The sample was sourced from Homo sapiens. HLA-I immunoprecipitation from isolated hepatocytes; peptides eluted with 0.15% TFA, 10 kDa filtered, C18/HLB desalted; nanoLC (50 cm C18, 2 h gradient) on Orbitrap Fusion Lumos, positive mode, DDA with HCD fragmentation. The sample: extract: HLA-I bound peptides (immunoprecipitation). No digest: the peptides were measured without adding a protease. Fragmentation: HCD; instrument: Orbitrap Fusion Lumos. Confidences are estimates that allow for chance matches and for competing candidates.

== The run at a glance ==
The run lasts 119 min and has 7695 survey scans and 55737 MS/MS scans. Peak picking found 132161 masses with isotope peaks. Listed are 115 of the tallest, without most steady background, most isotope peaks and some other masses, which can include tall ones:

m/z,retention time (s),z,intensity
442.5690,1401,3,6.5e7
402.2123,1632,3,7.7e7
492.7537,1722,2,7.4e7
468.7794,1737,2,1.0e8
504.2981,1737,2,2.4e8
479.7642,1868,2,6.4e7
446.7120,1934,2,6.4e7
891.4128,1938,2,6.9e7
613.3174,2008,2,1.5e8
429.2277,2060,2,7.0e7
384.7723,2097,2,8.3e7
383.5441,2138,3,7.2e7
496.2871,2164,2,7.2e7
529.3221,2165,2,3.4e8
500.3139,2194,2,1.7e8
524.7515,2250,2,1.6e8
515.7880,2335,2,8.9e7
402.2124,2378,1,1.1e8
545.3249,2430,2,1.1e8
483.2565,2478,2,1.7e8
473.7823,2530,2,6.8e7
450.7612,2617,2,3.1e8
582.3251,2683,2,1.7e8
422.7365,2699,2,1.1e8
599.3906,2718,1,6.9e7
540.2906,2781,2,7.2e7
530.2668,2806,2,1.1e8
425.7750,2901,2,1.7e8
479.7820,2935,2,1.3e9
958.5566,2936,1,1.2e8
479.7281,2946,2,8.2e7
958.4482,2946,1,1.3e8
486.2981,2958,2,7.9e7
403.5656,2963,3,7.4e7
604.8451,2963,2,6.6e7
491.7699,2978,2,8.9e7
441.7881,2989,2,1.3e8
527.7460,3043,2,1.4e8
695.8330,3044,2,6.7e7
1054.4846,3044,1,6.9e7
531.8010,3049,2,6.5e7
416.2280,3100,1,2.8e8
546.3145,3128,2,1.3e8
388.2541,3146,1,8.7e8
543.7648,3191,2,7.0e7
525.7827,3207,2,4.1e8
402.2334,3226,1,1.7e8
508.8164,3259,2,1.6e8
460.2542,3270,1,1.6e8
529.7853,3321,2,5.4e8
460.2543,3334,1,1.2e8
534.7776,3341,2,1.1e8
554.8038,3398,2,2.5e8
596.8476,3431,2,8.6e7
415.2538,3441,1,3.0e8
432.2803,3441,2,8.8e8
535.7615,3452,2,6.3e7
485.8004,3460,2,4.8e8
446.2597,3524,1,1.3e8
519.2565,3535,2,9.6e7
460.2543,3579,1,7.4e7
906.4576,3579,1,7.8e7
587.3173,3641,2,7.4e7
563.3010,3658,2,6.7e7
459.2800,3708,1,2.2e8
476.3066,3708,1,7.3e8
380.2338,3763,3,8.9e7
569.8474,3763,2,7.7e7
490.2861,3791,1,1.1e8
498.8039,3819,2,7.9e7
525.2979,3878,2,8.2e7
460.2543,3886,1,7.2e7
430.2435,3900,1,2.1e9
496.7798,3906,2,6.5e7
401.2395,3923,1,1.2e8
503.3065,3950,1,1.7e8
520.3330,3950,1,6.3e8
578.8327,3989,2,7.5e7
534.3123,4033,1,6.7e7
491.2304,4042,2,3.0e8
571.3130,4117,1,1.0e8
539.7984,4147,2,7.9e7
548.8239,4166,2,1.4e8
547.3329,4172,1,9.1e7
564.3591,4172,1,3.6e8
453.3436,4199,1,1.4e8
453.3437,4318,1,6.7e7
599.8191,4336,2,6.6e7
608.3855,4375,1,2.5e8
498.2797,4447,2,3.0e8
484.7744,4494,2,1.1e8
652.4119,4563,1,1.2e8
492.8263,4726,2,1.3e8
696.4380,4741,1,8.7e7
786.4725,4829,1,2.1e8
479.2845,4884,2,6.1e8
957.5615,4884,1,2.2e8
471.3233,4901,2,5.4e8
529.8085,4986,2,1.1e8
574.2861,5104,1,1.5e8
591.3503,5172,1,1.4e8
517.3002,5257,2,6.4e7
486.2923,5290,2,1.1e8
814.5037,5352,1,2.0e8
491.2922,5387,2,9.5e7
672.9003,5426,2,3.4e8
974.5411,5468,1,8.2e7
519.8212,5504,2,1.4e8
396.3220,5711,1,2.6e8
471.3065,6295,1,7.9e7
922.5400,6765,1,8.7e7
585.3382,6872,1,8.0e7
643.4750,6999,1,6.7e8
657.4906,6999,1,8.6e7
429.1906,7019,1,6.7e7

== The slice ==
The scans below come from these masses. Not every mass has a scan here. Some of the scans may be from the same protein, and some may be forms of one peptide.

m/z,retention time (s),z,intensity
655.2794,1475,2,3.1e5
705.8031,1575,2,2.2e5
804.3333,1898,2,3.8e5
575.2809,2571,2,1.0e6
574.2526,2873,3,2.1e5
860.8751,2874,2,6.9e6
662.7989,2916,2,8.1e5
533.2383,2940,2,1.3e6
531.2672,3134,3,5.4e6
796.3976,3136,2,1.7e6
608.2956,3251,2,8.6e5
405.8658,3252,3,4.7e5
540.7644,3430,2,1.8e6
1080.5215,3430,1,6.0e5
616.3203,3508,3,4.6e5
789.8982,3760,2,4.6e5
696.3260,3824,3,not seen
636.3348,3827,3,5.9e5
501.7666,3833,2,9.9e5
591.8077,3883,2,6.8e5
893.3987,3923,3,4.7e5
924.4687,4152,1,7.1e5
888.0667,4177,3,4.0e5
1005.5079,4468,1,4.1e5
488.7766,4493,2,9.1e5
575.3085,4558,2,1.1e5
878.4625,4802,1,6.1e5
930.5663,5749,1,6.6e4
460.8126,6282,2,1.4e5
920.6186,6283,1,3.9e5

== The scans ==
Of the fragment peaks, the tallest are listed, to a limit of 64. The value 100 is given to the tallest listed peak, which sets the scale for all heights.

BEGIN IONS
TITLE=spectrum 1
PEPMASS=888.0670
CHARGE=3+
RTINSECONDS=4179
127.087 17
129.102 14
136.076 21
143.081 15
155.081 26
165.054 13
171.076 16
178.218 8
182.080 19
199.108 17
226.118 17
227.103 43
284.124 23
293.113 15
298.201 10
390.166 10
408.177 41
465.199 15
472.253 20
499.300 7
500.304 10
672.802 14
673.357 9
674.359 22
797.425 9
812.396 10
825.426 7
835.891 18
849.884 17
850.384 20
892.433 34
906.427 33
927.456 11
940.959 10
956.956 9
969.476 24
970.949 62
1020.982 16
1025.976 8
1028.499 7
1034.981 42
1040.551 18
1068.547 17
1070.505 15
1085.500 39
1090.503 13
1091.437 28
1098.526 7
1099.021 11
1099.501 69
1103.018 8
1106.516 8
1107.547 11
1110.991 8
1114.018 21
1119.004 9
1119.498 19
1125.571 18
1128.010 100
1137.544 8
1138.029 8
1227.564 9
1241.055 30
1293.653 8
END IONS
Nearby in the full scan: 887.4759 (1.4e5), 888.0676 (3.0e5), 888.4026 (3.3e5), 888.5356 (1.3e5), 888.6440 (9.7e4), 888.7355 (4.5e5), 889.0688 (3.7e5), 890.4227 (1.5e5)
Peaks accounted for: 182.080 (y1 +Y), 408.177 (y3 +PE), 465.199 (y4 +G), 1137.544 (y19(2+)), 1091.437 (b10), 672.802 (b12(2+) +PR), 849.884 (b15(2+) +APW), 906.427 (b16(2+) +I), 970.949 (b17(2+) +E), 1034.981 (b18(2+) +Q), 1099.501 (b19(2+) +E), 1128.010 (b20(2+) +G), 1241.055 (b22(2+) +PE), 293.113 (y2-H2O), 390.166 (y3-H2O), 1025.976 (b18-H2O(2+)), 1090.503 (b19-H2O(2+)), 1119.004 (b20-H2O(2+)), 1119.498 (b20-NH3(2+)), 127.087 (internal GP-CO), 143.081 (internal AA), 155.081 (internal GP), 199.108 (internal EP-CO), 227.103 (internal EP), 284.124 (internal EGP), 136.076 (immonium Y), 850.384 (b15(2+) iso1)
Proposed peptides:
- DSDAASQRMEPRAPWIEQEGPEY (90%)

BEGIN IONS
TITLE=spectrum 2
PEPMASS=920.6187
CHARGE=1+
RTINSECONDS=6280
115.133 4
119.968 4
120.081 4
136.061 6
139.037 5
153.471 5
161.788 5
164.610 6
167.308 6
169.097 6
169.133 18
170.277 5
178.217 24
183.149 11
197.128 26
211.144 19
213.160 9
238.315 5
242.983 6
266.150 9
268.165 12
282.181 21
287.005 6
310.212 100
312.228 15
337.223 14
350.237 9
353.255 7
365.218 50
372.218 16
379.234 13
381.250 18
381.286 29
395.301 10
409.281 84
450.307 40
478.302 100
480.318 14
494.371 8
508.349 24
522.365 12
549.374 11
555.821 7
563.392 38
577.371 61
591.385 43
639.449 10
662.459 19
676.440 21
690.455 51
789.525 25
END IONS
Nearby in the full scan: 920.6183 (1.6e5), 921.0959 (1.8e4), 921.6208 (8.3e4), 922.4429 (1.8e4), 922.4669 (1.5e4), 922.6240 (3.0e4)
Peaks accounted for: 639.449 (y6), 211.144 (b2 +LP), 282.181 (b3 +A), 379.234 (b4 +P), 478.302 (b5 +V), 591.385 (b6 +L), 690.455 (b7 +V), 789.525 (b8 +V), 213.160 (y2-H2O), 312.228 (y3-H2O), 183.149 (a2), 450.307 (a5), 563.392 (a6), 662.459 (a7), 266.150 (internal PAP), 268.165 (internal APV), 310.212 (internal PVL), 365.218 (internal PAPV), 381.250 (internal APVL), 409.281 (internal PVLV), 508.349 (internal PVLVV), 577.371 (internal PAPVLV)
Proposed peptides:
- LPAPVLVVL (99%)

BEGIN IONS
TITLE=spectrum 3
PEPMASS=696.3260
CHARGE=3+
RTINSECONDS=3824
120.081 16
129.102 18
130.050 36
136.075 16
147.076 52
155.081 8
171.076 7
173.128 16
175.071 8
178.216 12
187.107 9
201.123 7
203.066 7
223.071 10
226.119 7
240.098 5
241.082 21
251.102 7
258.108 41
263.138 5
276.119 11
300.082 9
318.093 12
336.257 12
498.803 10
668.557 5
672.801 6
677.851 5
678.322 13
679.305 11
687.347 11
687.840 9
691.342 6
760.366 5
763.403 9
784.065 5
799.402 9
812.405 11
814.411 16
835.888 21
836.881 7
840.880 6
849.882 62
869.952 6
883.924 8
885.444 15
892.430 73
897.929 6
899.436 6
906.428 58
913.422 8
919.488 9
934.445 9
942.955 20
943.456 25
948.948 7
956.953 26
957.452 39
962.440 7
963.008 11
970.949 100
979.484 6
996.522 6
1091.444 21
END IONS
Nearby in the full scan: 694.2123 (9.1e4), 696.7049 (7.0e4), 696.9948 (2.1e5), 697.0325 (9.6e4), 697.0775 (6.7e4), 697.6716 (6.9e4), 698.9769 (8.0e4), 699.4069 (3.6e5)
Compared with scan 1, the neutral mass is about 575.22 Da lighter. The peaks in common include scan 1's b10, b12(2+), b15(2+), b16(2+) and b17(2+).
Peaks accounted for: 147.076 (y1 +Q), 276.119 (y2 +E), 996.522 (y8), 814.411 (y13(2+)), 885.444 (y15(2+) +AA), 942.955 (y16(2+) +D), 203.066 (b2 +DS), 318.093 (b3 +D), 1091.444 (b10), 672.801 (b12(2+) +PR), 849.882 (b15(2+) +APW), 906.428 (b16(2+) +I), 970.949 (b17(2+) +E), 130.050 (y1-NH3), 258.108 (y2-H2O), 934.445 (y16-NH3(2+)), 300.082 (b3-H2O), 840.880 (b15-H2O(2+)), 962.440 (b17-NH3(2+)), 175.071 (a2), 943.456 (y16(2+) iso1)
Proposed peptides:
- DSDAASQRMEPRAPWIEQ (90%)

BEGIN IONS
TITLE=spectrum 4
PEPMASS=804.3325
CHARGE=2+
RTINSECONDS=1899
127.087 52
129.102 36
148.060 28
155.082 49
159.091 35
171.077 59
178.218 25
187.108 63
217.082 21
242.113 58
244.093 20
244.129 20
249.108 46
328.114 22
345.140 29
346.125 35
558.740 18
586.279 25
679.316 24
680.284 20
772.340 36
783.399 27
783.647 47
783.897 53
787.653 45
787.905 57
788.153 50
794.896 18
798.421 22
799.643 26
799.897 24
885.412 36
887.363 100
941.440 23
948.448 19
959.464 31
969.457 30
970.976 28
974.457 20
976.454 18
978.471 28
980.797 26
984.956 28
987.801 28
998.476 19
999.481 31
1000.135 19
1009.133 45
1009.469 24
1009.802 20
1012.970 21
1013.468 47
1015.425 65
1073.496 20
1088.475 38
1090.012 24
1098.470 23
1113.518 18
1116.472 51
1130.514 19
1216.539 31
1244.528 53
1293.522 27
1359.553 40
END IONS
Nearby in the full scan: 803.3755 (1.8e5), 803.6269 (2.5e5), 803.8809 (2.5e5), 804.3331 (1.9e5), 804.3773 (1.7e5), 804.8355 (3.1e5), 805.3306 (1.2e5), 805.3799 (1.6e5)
Peaks accounted for: 148.060 (y1 +E), 249.108 (y2 +T), 1293.522 (y11), 586.279 (b4), 772.340 (b6 +GE), 887.363 (b7 +D), 1015.425 (b8 +Q), 1116.472 (b9 +T), 558.740 (b9(2+)), 1244.528 (b10 +Q), 1359.553 (b11 +D), 680.284 (b11(2+)), 346.125 (y3-H2O), 1098.470 (b9-H2O), 1088.475 (a9), 1216.539 (a10), 345.140 (internal DQT), 159.091 (immonium W)
Proposed peptides:
- WQRDGEDQTQDTE (99%)

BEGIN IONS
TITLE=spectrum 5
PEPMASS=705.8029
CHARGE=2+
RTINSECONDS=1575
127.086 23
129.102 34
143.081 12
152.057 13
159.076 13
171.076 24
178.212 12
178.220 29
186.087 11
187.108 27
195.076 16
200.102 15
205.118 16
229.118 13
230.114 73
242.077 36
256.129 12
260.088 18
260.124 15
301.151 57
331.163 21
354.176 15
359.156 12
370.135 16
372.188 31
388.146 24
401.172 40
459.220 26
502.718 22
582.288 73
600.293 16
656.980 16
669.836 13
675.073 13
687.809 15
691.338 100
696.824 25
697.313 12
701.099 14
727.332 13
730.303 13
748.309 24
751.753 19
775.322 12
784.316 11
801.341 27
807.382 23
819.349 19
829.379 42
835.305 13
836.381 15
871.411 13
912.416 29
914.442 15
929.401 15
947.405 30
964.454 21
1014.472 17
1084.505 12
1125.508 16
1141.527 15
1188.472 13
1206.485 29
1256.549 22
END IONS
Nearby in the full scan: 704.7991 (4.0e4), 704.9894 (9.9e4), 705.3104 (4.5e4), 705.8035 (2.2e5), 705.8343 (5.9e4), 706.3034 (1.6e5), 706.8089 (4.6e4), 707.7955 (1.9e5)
Peaks accounted for: 205.118 (y2 +VS), 230.114 (b2 +TQ), 301.151 (b3 +A), 372.188 (b4 +A), 459.220 (b5 +S), 748.309 (b8 +SDS), 819.349 (b9 +A), 947.405 (b10 +Q), 1206.485 (b13 +GSD), 187.108 (y2-H2O), 354.176 (b4-H2O), 730.303 (b8-H2O), 801.341 (b9-H2O), 929.401 (b10-H2O), 1188.472 (b13-H2O), 242.077 (internal GSD-H2O), 260.088 (internal GSD), 359.156 (internal GSDV), 388.146 (internal QGSD)
Proposed peptides:
- TQAASSDSAQGSDVS (99%)

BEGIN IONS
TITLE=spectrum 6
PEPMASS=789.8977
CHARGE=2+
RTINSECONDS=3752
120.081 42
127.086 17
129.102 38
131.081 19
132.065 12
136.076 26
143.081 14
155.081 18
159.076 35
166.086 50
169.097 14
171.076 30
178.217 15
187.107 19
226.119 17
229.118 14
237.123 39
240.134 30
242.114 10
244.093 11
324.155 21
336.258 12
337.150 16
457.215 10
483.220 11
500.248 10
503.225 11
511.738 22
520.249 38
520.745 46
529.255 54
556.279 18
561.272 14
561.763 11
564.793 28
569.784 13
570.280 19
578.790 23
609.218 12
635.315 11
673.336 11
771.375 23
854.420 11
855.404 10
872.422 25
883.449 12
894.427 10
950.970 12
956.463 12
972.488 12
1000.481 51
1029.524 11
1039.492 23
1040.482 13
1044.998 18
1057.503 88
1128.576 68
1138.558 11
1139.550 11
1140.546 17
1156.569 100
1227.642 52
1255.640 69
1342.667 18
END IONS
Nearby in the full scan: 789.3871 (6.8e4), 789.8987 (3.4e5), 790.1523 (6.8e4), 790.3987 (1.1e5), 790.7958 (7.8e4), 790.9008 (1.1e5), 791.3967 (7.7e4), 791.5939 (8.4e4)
Peaks accounted for: 166.086 (y1 +F), 237.123 (y2 +A), 324.155 (y3 +S), 244.093 (b2 +EN), 457.215 (b4 +GR), 771.375 (b7 +LSN), 872.422 (b8 +T), 1000.481 (b9 +Q), 1057.503 (b10 +G), 529.255 (b10(2+)), 1156.569 (b11 +V), 578.790 (b11(2+)), 1255.640 (b12 +V), 1342.667 (b13 +S), 854.420 (b8-H2O), 855.404 (b8-NH3), 1039.492 (b10-H2O), 1040.482 (b10-NH3), 520.249 (b10-H2O(2+)), 520.745 (b10-NH3(2+)), 1138.558 (b11-H2O), 1139.550 (b11-NH3), 569.784 (b11-H2O(2+)), 570.280 (b11-NH3(2+)), 972.488 (a9), 1128.576 (a11), 1227.642 (a12), 131.081 (internal SA-CO), 159.076 (internal SA), 169.097 (internal VS-H2O), 187.107 (internal VS), 120.081 (immonium F)
Proposed peptides:
- ENGRLSNTQGVVSAF (99%)

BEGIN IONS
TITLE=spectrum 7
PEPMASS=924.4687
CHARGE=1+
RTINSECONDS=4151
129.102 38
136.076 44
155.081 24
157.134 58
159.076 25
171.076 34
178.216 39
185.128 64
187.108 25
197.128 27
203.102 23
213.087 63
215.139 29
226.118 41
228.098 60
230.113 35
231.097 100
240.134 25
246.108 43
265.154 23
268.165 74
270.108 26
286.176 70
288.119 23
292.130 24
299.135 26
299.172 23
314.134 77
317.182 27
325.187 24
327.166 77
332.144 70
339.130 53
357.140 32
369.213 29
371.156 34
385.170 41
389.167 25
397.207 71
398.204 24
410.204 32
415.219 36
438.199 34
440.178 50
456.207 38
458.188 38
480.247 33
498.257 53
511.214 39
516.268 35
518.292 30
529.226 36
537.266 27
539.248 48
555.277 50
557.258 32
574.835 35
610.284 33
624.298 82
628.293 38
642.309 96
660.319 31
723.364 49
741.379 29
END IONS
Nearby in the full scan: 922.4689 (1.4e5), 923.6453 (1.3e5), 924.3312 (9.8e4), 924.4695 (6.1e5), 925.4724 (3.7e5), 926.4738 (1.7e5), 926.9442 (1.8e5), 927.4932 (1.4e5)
Peaks accounted for: 265.154 (y2 +VF), 185.128 (b2 +AL), 286.176 (b3 +T), 415.219 (b4 +E), 516.268 (b5 +T), 660.319 (b7 +GS), 397.207 (b4-H2O), 498.257 (b5-H2O), 555.277 (b6-H2O), 642.309 (b7-H2O), 741.379 (b8-H2O), 157.134 (a2), 228.098 (internal TGS-H2O), 246.108 (internal TGS), 270.108 (internal ETG-H2O), 288.119 (internal ETG), 314.134 (internal TET-H2O), 332.144 (internal TET), 389.167 (internal TETG)
Proposed peptides:
- ALTETGSVF (99%)

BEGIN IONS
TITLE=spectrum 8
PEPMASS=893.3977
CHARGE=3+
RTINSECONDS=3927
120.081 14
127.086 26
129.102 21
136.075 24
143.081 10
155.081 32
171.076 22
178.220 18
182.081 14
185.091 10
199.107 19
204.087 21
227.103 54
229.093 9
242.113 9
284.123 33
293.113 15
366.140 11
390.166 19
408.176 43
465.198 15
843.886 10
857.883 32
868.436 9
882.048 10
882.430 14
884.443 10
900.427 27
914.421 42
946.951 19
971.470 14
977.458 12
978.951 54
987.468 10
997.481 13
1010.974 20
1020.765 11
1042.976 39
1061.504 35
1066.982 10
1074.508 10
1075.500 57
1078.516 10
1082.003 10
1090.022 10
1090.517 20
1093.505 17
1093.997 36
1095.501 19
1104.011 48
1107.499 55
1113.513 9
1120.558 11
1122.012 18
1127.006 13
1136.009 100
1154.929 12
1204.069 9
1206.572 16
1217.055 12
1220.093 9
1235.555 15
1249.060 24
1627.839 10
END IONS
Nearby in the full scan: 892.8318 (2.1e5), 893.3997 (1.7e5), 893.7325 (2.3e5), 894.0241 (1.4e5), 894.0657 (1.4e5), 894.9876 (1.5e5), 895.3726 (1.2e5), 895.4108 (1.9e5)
Against scan 1, this peptide measures about 15.99 Da heavier. The peaks in common include that scan's y1, y3 and y4. Moved by the same mass, divided by the ion's charge: scan 1's b15(2+) to 857.883, b16(2+) to 914.421, b17(2+) to 978.951, b18(2+) to 1042.976, b19(2+) to 1107.499.
Peaks accounted for: 182.081 (y1 +Y), 408.176 (y3 +PE), 465.198 (y4 +G), 857.883 (b15(2+)), 914.421 (b16(2+) +I), 978.951 (b17(2+) +E), 1042.976 (b18(2+) +Q), 1107.499 (b19(2+) +E), 1136.009 (b20(2+) +G), 1249.060 (b22(2+) +PE), 293.113 (y2-H2O), 390.166 (y3-H2O), 1127.006 (b20-H2O(2+)), 284.123 (internal EGP), 136.075 (immonium Y)
Proposed peptides:
- DSDAASQRM[Oxidation]EPRAPWIEQEGPEY (90%)

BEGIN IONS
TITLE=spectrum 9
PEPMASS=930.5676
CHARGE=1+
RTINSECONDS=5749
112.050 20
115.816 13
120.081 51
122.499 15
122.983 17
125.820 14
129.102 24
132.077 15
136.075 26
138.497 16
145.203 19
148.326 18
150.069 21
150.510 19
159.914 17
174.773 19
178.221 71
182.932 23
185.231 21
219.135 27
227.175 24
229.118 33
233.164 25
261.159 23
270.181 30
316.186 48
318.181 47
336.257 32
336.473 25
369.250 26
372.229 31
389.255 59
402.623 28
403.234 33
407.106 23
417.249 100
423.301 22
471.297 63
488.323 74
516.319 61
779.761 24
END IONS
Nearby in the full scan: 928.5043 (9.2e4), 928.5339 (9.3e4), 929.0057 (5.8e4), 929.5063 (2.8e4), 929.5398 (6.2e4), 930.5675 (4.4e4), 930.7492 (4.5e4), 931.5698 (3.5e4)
Peaks accounted for: 219.135 (y2 +TV), 316.186 (y3 +P), 261.159 (b2 +FL), 318.181 (b3 +G), 417.249 (b4 +V), 516.319 (b5 +V), 233.164 (a2), 389.255 (a4), 488.323 (a5), 270.181 (internal LGV), 369.250 (internal LGVV), 120.081 (immonium F)
Proposed peptides:
- FLGVVVPTV (95%)

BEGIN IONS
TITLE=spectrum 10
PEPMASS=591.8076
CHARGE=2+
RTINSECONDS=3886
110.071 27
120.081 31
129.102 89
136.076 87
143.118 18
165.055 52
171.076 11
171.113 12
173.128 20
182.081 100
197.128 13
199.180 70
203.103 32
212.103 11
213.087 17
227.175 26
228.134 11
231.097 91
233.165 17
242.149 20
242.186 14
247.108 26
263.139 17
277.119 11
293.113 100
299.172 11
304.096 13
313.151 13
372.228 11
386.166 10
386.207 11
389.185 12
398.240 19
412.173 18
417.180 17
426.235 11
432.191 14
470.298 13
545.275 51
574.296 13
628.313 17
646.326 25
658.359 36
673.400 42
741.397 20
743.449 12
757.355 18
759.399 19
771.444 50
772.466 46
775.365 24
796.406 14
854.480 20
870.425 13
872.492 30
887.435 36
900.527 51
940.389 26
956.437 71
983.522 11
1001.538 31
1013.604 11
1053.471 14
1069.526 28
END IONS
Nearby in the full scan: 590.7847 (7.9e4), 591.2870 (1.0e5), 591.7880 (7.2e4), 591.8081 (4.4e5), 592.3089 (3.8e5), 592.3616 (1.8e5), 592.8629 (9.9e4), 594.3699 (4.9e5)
Peaks accounted for: 182.081 (y1 +Y), 412.173 (y3 +TE), 956.437 (y8), 1069.526 (y9 +L), 227.175 (b2 +IL), 470.298 (b4 +KD), 658.359 (b6 +MG), 771.444 (b7 +I), 872.492 (b8 +T), 1001.538 (b9 +E), 293.113 (y2-H2O), 854.480 (b8-H2O), 983.522 (b9-H2O), 199.180 (a2), 743.449 (a7), 304.096 (internal DMG), 417.180 (internal DMGI), 432.191 (internal KDMG), 136.076 (immonium Y)
Proposed peptides:
- ILKDMGITEY (99%)

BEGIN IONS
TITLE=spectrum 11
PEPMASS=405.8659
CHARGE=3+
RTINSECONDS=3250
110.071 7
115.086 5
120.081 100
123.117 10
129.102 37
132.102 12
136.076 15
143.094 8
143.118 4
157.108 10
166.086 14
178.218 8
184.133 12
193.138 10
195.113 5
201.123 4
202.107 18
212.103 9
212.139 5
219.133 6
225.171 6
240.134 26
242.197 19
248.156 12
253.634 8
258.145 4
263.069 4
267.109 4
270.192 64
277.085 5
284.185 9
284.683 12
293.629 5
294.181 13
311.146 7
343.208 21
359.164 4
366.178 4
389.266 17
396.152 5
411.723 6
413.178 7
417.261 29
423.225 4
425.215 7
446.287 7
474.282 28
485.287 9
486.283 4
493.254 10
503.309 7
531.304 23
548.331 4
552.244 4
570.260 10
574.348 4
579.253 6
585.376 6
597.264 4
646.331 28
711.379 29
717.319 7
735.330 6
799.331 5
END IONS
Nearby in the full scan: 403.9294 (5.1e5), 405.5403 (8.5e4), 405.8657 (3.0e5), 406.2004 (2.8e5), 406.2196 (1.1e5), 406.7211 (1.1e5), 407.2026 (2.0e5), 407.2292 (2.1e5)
Peaks accounted for: 166.086 (y1 +F), 294.181 (y2 +K), 423.225 (y3 +E), 570.260 (y4 +M[Oxidation]), 799.331 (y7 +GGD), 270.192 (b2 +RL), 417.261 (b3 +F), 474.282 (b4 +G), 531.304 (b5 +G), 646.331 (b6 +D), 552.244 (y4-H2O), 735.330 (y7-CH4SO), 242.197 (a2), 389.266 (a3), 446.287 (a4), 503.309 (a5), 240.134 (internal EK-H2O), 258.145 (internal EK), 263.069 (internal DM[Oxidation]), 277.085 (internal M[Oxidation]E), 120.081 (immonium F)
Proposed peptides:
- RLFGGDM[Oxidation]EKF (99%)

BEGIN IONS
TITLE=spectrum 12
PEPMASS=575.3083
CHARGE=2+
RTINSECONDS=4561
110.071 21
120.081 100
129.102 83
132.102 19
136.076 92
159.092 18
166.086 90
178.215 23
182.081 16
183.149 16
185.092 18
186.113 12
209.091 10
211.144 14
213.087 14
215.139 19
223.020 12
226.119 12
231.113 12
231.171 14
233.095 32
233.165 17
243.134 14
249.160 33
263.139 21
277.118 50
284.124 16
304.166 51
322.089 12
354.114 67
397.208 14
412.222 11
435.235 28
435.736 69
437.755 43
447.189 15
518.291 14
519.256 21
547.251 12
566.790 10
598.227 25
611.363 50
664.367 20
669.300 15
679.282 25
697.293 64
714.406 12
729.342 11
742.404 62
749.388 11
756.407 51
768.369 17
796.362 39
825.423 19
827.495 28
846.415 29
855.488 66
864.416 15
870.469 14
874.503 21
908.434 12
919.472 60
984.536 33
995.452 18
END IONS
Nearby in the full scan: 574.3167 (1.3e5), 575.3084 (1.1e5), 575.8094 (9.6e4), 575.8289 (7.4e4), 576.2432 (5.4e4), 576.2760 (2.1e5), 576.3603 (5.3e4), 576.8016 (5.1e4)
Peaks accounted for: 166.086 (y1 +F), 611.363 (b5), 742.404 (b6 +M), 855.488 (b7 +L), 984.536 (b8 +E), 277.118 (y2-H2O), 714.406 (a6), 827.495 (a7), 566.790 (p-NH3(2+)), 120.081 (immonium F)
Proposed peptides:
- RVINQMLEF (80%)
- something else (20%)

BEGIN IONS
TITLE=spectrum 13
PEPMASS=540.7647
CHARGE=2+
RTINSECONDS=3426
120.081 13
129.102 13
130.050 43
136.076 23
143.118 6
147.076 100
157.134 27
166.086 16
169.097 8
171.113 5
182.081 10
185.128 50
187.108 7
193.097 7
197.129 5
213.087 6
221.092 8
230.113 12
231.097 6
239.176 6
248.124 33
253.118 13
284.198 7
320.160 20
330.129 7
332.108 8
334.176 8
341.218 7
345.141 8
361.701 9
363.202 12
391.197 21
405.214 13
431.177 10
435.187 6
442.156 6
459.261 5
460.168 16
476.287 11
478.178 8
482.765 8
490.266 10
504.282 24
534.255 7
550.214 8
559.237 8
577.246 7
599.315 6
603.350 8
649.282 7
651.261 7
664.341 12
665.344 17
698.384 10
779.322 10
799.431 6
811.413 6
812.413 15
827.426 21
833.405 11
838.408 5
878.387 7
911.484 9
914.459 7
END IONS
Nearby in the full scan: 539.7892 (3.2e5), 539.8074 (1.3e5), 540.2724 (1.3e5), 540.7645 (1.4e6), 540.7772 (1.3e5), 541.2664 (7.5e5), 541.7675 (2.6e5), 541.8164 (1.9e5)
Peaks accounted for: 147.076 (y1 +Q), 248.124 (y2 +T), 478.178 (y4 +DD), 577.246 (y5 +V), 185.128 (b2 +IA), 284.198 (b3 +V), 341.218 (b4 +G), 504.282 (b5 +Y), 603.350 (b6 +V), 833.405 (b8 +DD), 130.050 (y1-NH3), 230.113 (y2-H2O), 231.097 (y2-NH3), 345.141 (y3-H2O), 460.168 (y4-H2O), 559.237 (y5-H2O), 779.322 (y7-H2O), 878.387 (y8-H2O), 157.134 (a2), 476.287 (a5), 143.118 (internal AV-CO), 171.113 (internal AV), 193.097 (internal GY-CO), 221.092 (internal GY), 320.160 (internal VGY), 330.129 (internal VDD), 332.108 (internal DDT), 391.197 (internal AVGY), 431.177 (internal VDDT), 435.187 (internal GYVD), 136.076 (immonium Y)
Proposed peptides:
- IAVGYVDDTQ (99%)
Probable second peptide in the scan: ALREEVESF (2+), giving 166.086 (y1), 253.118 (y2), 599.315 (b5), 698.384 (b6), 827.426 (b7), 914.459 (b8)

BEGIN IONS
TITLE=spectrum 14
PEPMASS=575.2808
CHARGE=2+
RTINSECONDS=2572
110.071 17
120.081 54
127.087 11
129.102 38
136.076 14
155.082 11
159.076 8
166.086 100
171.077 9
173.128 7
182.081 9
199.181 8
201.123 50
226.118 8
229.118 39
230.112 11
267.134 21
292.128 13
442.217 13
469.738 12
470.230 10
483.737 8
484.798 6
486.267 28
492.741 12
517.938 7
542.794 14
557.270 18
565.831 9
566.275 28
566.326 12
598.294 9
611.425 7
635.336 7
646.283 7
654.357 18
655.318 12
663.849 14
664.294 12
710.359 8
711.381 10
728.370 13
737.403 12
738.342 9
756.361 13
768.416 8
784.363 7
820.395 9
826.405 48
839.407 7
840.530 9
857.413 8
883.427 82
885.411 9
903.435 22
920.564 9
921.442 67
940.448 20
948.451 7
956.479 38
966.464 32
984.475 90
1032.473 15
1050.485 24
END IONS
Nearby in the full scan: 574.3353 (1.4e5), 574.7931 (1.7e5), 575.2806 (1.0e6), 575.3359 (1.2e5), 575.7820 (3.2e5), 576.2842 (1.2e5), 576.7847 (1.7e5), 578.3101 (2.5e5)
Peaks accounted for: 166.086 (y1 +F), 267.134 (y2 +T), 664.294 (y7), 820.395 (y8 +R), 921.442 (y9 +T), 1050.485 (y10 +E), 229.118 (b2 +VE), 486.267 (b4 +TR), 654.357 (b6 +PA), 711.381 (b7 +G), 826.405 (b8 +D), 883.427 (b9 +G), 442.217 (b9(2+)), 984.475 (b10 +T), 492.741 (b10(2+)), 646.283 (y7-H2O), 903.435 (y9-H2O), 1032.473 (y10-H2O), 966.464 (b10-H2O), 483.737 (b10-H2O(2+)), 201.123 (a2), 956.479 (a10), 566.275 (p-H2O(2+)), 159.076 (internal GT), 226.118 (internal PAG), 120.081 (immonium F)
Proposed peptides:
- VETRPAGDGTF (99%)

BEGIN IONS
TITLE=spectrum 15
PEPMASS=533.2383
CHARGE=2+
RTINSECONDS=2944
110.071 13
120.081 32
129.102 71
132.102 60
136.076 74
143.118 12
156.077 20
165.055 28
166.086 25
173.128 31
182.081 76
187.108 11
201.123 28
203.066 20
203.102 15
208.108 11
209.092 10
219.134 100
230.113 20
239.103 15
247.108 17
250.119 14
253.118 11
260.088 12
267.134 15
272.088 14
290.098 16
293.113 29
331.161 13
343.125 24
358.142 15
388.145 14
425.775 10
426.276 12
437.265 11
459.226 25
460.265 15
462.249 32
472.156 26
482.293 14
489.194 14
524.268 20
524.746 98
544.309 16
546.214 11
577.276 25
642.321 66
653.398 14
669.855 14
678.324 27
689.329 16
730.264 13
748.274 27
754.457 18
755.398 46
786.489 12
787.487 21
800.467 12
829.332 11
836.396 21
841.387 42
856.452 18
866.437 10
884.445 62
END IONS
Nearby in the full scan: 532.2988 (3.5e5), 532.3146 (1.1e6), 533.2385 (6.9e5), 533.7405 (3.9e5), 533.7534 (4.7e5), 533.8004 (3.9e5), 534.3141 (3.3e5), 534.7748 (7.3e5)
Peaks accounted for: 132.102 (y1 +L), 219.134 (y2 +S), 203.066 (b2 +SD), 290.098 (b3 +S), 489.194 (b5 +AQ), 546.214 (b6 +G), 748.274 (b8 +SD), 201.123 (y2-H2O), 272.088 (b3-H2O), 343.125 (b4-H2O), 730.264 (b8-H2O), 829.332 (b9-H2O), 260.088 (internal GSD), 388.145 (internal QGSD)
Proposed peptides:
- SDSAQGSDVSL (99%)

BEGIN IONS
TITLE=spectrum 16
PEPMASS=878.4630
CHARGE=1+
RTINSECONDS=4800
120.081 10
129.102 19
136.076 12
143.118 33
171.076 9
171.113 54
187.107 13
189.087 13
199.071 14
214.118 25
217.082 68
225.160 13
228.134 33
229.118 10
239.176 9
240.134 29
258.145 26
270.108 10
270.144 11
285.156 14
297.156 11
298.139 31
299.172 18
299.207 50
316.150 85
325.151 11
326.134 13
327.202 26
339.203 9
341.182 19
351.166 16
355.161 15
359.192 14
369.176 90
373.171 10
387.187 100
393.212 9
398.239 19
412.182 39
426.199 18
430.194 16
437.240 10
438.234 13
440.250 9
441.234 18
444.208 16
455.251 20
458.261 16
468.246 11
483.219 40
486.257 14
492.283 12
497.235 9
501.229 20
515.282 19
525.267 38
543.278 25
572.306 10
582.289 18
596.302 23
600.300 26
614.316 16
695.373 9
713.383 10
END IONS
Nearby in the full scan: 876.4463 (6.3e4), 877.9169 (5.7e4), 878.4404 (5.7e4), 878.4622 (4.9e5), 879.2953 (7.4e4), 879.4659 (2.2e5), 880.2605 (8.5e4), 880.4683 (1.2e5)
Peaks accounted for: 393.212 (y4), 492.283 (y5 +V), 171.113 (b2 +AV), 258.145 (b3 +S), 387.187 (b4 +E), 486.257 (b5 +V), 543.278 (b6 +G), 600.300 (b7 +G), 713.383 (b8 +L), 369.176 (b4-H2O), 468.246 (b5-H2O), 525.267 (b6-H2O), 582.289 (b7-H2O), 695.373 (b8-H2O), 143.118 (a2), 359.192 (a4), 458.261 (a5), 515.282 (a6), 572.306 (a7), 214.118 (internal VGG), 228.134 (internal GGL), 298.139 (internal VSE-H2O), 316.150 (internal VSE), 327.202 (internal VGGL), 373.171 (internal SEVG), 120.081 (immonium F)
Proposed peptides:
- AVSEVGGLF (99%)

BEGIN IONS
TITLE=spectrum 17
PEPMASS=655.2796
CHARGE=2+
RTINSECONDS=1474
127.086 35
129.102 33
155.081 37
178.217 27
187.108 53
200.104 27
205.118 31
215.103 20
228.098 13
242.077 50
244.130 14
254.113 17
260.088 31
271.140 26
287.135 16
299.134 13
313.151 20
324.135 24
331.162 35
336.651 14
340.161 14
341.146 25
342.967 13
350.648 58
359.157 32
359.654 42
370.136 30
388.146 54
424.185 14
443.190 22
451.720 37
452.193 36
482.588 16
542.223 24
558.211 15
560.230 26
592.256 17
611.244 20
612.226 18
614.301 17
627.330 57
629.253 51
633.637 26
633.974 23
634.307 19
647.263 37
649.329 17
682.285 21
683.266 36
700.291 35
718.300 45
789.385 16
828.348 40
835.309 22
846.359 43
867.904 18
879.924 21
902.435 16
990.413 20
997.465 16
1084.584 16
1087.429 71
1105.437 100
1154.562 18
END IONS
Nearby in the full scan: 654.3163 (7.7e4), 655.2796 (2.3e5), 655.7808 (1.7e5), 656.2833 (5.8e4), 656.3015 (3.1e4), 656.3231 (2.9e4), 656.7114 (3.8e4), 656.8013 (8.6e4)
Compared with scan 5, the neutral mass is about 101.05 Da lighter. Shared peaks include scan 5's y2. Shifted by that mass: that scan's b3 to 200.104 (b2 here), b4 to 271.140 (b3 here), b8 to 647.263 (b7 here), b9 to 718.300 (b8 here), b10 to 846.359 (b9 here).
Peaks accounted for: 205.118 (y2 +VS), 592.256 (y6), 200.104 (b2 +QA), 271.140 (b3 +A), 560.230 (b6 +SSD), 647.263 (b7 +S), 718.300 (b8 +A), 846.359 (b9 +Q), 990.413 (b11 +GS), 1105.437 (b12 +D), 187.108 (y2-H2O), 254.113 (b3-NH3), 340.161 (b4-H2O), 341.146 (b4-NH3), 542.223 (b6-H2O), 629.253 (b7-H2O), 700.291 (b8-H2O), 828.348 (b9-H2O), 1087.429 (b12-H2O), 242.077 (internal GSD-H2O), 260.088 (internal GSD), 287.135 (internal SAQ), 359.157 (internal GSDV), 388.146 (internal QGSD)
Proposed peptides:
- QAASSDSAQGSDVS (99%)

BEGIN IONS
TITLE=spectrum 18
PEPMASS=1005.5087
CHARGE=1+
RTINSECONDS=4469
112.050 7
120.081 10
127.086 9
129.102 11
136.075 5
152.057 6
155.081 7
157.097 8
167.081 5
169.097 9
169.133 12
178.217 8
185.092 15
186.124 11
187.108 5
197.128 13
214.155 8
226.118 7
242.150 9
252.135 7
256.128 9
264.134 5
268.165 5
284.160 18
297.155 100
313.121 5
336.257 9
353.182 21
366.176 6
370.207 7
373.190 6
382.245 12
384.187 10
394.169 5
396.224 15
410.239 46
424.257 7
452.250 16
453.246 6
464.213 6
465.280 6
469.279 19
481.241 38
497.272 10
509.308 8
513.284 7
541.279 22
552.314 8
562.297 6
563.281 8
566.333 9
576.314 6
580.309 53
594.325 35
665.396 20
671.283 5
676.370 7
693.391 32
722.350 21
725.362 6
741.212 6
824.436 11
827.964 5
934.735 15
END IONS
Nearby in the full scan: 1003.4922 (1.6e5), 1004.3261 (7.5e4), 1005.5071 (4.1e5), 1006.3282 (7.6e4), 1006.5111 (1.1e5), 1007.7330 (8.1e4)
Peaks accounted for: 313.121 (y2 +MY), 722.350 (y6), 197.128 (b2 +VP), 284.160 (b3 +S), 452.250 (b5 +PA), 580.309 (b6 +Q), 693.391 (b7 +I), 824.436 (b8 +M), 562.297 (b6-H2O), 563.281 (b6-NH3), 676.370 (b7-NH3), 169.133 (a2), 424.257 (a5), 552.314 (a6), 665.396 (a7), 256.128 (internal SPA), 297.155 (internal PAQ), 353.182 (internal PSPA), 373.190 (internal QIM), 384.187 (internal SPAQ), 410.239 (internal PAQI), 481.241 (internal PSPAQ), 541.279 (internal PAQIM), 594.325 (internal PSPAQI), 136.075 (immonium Y)
Proposed peptides:
- VPSPAQIMY (99%)

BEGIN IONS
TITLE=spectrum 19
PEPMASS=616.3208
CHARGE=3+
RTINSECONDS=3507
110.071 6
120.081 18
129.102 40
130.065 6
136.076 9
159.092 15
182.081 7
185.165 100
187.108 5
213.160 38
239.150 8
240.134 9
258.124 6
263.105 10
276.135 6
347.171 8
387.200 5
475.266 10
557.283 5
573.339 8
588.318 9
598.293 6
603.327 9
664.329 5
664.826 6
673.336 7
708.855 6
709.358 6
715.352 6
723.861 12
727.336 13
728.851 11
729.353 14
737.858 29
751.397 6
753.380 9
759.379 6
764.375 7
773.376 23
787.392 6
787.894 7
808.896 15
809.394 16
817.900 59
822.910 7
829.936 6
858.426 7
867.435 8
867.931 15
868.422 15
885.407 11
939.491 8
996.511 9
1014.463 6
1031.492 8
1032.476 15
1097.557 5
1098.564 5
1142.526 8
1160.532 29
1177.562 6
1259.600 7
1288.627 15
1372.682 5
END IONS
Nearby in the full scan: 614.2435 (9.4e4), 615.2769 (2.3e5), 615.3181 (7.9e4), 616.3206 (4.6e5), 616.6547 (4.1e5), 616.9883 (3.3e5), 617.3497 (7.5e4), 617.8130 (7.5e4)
Peaks accounted for: 347.171 (y3 +WAA), 475.266 (y4 +K), 603.327 (y5 +Q), 753.380 (y14(2+)), 817.900 (y15(2+) +E), 867.435 (y16(2+) +V), 213.160 (b2 +LV), 939.491 (b9), 996.511 (b10 +G), 1097.557 (b11 +T), 1372.682 (b13 +FQ), 808.896 (y15-H2O(2+)), 809.394 (y15-NH3(2+)), 858.426 (y16-H2O(2+)), 185.165 (a2), 258.124 (internal WA), 276.135 (internal FQ), 387.200 (internal ETR), 120.081 (immonium F), 159.092 (immonium W), 867.931 (y16(2+) iso1), 1098.564 (b11 iso1)
Proposed peptides:
- LVETRPAGDGTFQKWAA (99%)

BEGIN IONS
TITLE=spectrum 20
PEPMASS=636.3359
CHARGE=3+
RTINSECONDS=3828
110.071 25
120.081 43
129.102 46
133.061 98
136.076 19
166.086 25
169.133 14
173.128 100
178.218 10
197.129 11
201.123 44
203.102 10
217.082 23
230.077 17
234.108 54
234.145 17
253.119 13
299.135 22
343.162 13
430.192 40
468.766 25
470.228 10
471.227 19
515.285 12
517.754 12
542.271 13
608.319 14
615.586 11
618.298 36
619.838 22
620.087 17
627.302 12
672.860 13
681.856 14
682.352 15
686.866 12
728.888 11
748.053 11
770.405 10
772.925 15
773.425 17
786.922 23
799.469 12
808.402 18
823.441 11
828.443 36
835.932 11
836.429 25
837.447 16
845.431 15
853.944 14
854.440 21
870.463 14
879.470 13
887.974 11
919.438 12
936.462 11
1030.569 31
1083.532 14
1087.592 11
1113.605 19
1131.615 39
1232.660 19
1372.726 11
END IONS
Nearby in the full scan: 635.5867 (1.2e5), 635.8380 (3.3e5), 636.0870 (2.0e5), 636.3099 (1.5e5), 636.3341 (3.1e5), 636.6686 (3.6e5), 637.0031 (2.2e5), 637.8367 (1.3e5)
Peaks accounted for: 133.061 (y1 +N), 234.108 (y2 +T), 853.944 (y15(2+)), 201.123 (b2 +SL), 430.192 (b4 +ND), 681.856 (b12(2+)), 786.922 (b14(2+) +PL), 837.447 (b15(2+) +T), 887.974 (b16(2+) +T), 217.082 (y2-NH3), 845.431 (y15-NH3(2+)), 627.302 (b6-NH3), 828.443 (b15-H2O(2+)), 173.128 (a2), 203.102 (internal TT), 230.077 (internal ND), 343.162 (internal LND), 120.081 (immonium F), 682.352 (b12(2+) iso1), 854.440 (y15(2+) iso1)
Proposed peptides:
- SLNDITAKERFSPLTTN (90%)

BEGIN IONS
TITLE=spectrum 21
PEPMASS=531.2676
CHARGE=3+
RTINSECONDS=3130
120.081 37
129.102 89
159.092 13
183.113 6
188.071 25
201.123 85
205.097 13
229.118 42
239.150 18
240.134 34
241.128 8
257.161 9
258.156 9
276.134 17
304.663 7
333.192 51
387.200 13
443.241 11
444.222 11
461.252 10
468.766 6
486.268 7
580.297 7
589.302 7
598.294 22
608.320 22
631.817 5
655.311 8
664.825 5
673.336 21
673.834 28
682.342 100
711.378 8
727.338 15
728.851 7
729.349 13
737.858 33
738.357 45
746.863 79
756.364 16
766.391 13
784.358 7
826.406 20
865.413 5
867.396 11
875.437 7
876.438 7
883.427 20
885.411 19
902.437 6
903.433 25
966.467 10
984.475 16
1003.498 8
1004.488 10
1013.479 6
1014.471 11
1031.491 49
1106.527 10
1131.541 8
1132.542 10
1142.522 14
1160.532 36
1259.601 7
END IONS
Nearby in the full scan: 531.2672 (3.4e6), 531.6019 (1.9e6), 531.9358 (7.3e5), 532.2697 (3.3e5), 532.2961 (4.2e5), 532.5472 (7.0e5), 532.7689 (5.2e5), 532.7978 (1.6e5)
Against scan 14, the neutral mass is about 442.23 Da heavier. Shared peaks include that scan's b2, b4, b7, b8, b9 and b10. Shifted by that mass: scan 14's y1 to 608.320 (y4 here), y7 to 1106.527 (y10 here).
Peaks accounted for: 205.097 (y1 +W), 333.192 (y2 +K), 461.252 (y3 +Q), 608.320 (y4 +F), 304.663 (y4(2+)), 766.391 (y6 +GT), 1106.527 (y10), 631.817 (y11(2+) +R), 682.342 (y12(2+) +T), 746.863 (y13(2+) +E), 229.118 (b2 +VE), 486.268 (b4 +TR), 711.378 (b7 +PAG), 826.406 (b8 +D), 883.427 (b9 +G), 984.475 (b10 +T), 1131.541 (b11 +F), 1259.601 (b12 +Q), 443.241 (y3-H2O), 444.222 (y3-NH3), 673.336 (y12-H2O(2+)), 673.834 (y12-NH3(2+)), 737.858 (y13-H2O(2+)), 865.413 (b9-H2O), 966.467 (b10-H2O), 201.123 (a2), 257.161 (internal QK), 258.156 (internal TR), 276.134 (internal FQ), 387.200 (internal ETR), 120.081 (immonium F), 159.092 (immonium W), 738.357 (y13-H2O(2+) iso1), 1132.542 (b11 iso1)
Proposed peptides:
- VETRPAGDGTFQKW (99%)

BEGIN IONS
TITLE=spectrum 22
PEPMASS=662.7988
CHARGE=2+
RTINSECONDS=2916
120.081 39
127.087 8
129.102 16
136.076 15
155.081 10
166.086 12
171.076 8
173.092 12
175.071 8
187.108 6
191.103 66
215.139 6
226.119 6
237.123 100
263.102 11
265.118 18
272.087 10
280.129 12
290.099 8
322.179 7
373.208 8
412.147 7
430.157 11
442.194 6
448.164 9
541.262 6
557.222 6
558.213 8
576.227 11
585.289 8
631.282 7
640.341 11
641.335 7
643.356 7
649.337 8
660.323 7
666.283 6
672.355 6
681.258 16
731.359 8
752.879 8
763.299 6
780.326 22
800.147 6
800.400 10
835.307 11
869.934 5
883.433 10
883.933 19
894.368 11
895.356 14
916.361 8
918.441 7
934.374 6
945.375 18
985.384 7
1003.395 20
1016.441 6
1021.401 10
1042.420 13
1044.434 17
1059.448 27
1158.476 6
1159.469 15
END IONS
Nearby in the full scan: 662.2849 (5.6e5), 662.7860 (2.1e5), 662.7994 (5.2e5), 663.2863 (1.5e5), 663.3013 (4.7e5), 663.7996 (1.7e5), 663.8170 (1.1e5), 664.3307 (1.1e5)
Peaks accounted for: 191.103 (y2 +TA), 175.071 (b2 +SS), 290.099 (b3 +D), 448.164 (b5 +SA), 576.227 (b6 +Q), 835.307 (b9 +GSD), 934.374 (b10 +V), 1021.401 (b11 +S), 173.092 (y2-H2O), 373.208 (y4-H2O), 731.359 (y8-H2O), 272.087 (b3-H2O), 430.157 (b5-H2O), 558.213 (b6-H2O), 916.361 (b10-H2O), 1003.395 (b11-H2O)
Proposed peptides:
- SSDSAQGSDVSLTA (99%)

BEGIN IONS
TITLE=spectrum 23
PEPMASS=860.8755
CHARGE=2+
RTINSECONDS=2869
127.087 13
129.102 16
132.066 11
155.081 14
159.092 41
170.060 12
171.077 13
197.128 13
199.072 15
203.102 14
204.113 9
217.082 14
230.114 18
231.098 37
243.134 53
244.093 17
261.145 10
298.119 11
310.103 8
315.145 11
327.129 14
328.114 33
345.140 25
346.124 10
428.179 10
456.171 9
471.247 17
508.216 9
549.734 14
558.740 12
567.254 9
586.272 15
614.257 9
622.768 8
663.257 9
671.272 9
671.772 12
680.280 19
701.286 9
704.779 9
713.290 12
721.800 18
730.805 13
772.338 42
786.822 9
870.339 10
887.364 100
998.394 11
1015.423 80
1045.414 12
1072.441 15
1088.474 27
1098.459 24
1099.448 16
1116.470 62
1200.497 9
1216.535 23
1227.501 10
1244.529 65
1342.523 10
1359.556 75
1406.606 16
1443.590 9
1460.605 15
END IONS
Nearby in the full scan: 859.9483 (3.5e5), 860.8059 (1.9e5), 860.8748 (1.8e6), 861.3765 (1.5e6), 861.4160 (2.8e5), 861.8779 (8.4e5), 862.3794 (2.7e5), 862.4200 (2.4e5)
Relative to scan 4, this peptide measures about 113.09 Da heavier. Recurring here: that scan's b6, b7, b8, b9, b9(2+), b10, b11 and b11(2+). Shifted by that mass: that scan's y1 to 261.145 (y2 here), y11 to 1406.606 (y12 here).
Peaks accounted for: 261.145 (y2 +EL), 1406.606 (y12), 315.145 (b2 +WQ), 471.247 (b3 +R), 586.272 (b4 +D), 772.338 (b6 +GE), 887.364 (b7 +D), 1015.423 (b8 +Q), 508.216 (b8(2+)), 1116.470 (b9 +T), 558.740 (b9(2+)), 1244.529 (b10 +Q), 622.768 (b10(2+)), 1359.556 (b11 +D), 680.280 (b11(2+)), 1460.605 (b12 +T), 730.805 (b12(2+)), 243.134 (y2-H2O), 298.119 (b2-NH3), 870.339 (b7-NH3), 998.394 (b8-NH3), 1098.459 (b9-H2O), 1099.448 (b9-NH3), 549.734 (b9-H2O(2+)), 1227.501 (b10-NH3), 614.257 (b10-NH3(2+)), 1342.523 (b11-NH3), 671.272 (b11-H2O(2+)), 671.772 (b11-NH3(2+)), 1443.590 (b12-NH3), 721.800 (b12-H2O(2+)), 1088.474 (a9), 1216.535 (a10), 199.072 (internal DT-H2O), 203.102 (internal TE-CO), 217.082 (internal DT), 230.114 (internal QT), 231.098 (internal TE), 244.093 (internal DQ), 327.129 (internal DQT-H2O), 328.114 (internal DTE-H2O), 345.140 (internal DQT), 346.124 (internal DTE), 159.092 (immonium W)
Proposed peptides:
- WQRDGEDQTQDTEL (99%)

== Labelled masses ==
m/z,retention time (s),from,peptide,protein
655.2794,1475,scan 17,QAASSDSAQGSDVS,HLA-A
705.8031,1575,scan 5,TQAASSDSAQGSDVS,HLA-A
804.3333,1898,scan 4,WQRDGEDQTQDTE,HLA-A (or a close relative)
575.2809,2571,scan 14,VETRPAGDGTF,HLA-A (or a close relative)
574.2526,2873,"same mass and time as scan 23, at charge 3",WQRDGEDQTQDTEL,HLA-A (or a close relative)
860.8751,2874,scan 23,WQRDGEDQTQDTEL,HLA-A (or a close relative)
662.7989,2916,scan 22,SSDSAQGSDVSLTA,HLA-A
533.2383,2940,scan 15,SDSAQGSDVSL,HLA-A (or a close relative)
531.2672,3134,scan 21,VETRPAGDGTFQKW,HLA-A (or a close relative)
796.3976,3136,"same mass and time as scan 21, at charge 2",VETRPAGDGTFQKW,HLA-A (or a close relative)
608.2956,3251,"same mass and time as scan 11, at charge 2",RLFGGDM[Oxidation]EKF,ARHGAP4
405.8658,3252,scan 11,RLFGGDM[Oxidation]EKF,ARHGAP4
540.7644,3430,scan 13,IAVGYVDDTQ,HLA-A
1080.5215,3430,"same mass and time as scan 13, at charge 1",IAVGYVDDTQ,HLA-A
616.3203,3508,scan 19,LVETRPAGDGTFQKWAA,HLA-A (or a close relative)
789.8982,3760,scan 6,ENGRLSNTQGVVSAF,ATP5PO
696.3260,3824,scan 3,DSDAASQRMEPRAPWIEQ,HLA-A
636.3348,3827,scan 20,SLNDITAKERFSPLTTN,ATP5PO
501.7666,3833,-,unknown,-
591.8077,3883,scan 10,ILKDMGITEY,TAF9B (or a close relative)
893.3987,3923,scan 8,DSDAASQRM[Oxidation]EPRAPWIEQEGPEY,HLA-A
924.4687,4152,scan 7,ALTETGSVF,RCC2
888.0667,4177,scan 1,DSDAASQRMEPRAPWIEQEGPEY,HLA-A
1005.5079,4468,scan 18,VPSPAQIMY,RCC2
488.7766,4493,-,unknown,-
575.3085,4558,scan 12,RVINQMLEF (uncertain),"TAF9B (or a close relative), if the peptide is right"
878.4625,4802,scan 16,AVSEVGGLF,RCC2
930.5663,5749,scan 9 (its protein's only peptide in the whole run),FLGVVVPTV,SLC12A9 (rests on one peptide)
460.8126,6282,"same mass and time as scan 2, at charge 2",LPAPVLVVL,ARHGAP4
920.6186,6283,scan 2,LPAPVLVVL,ARHGAP4

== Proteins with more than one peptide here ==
- Scans 1, 3, 4, 5, 8, 13, 14, 15, 17, 19, 21, 22 and 23: 12 peptides of HLA class I histocompatibility antigen, A alpha chain (HLA-A, P04439). These scans cover residues 47-56, 61-83, 241-270 and 345-362 of its 365 residues. 6 of the peptides could also come from a close relative.
- Scans 2 and 11: 2 peptides of Rho GTPase-activating protein 4 (ARHGAP4, P98171). These scans cover residues 503-512 and 624-632 of its 946 residues.
- Scans 6 and 20: 2 peptides of ATP synthase peripheral stalk subunit OSCP, mitochondrial (ATP5PO, P48047). These scans cover residues 91-107 and 114-128 of its 213 residues.
- Scans 7, 16 and 18: 3 peptides of Protein RCC2 (RCC2, Q9P258). These scans cover residues 216-224, 243-251 and 398-406 of its 522 residues.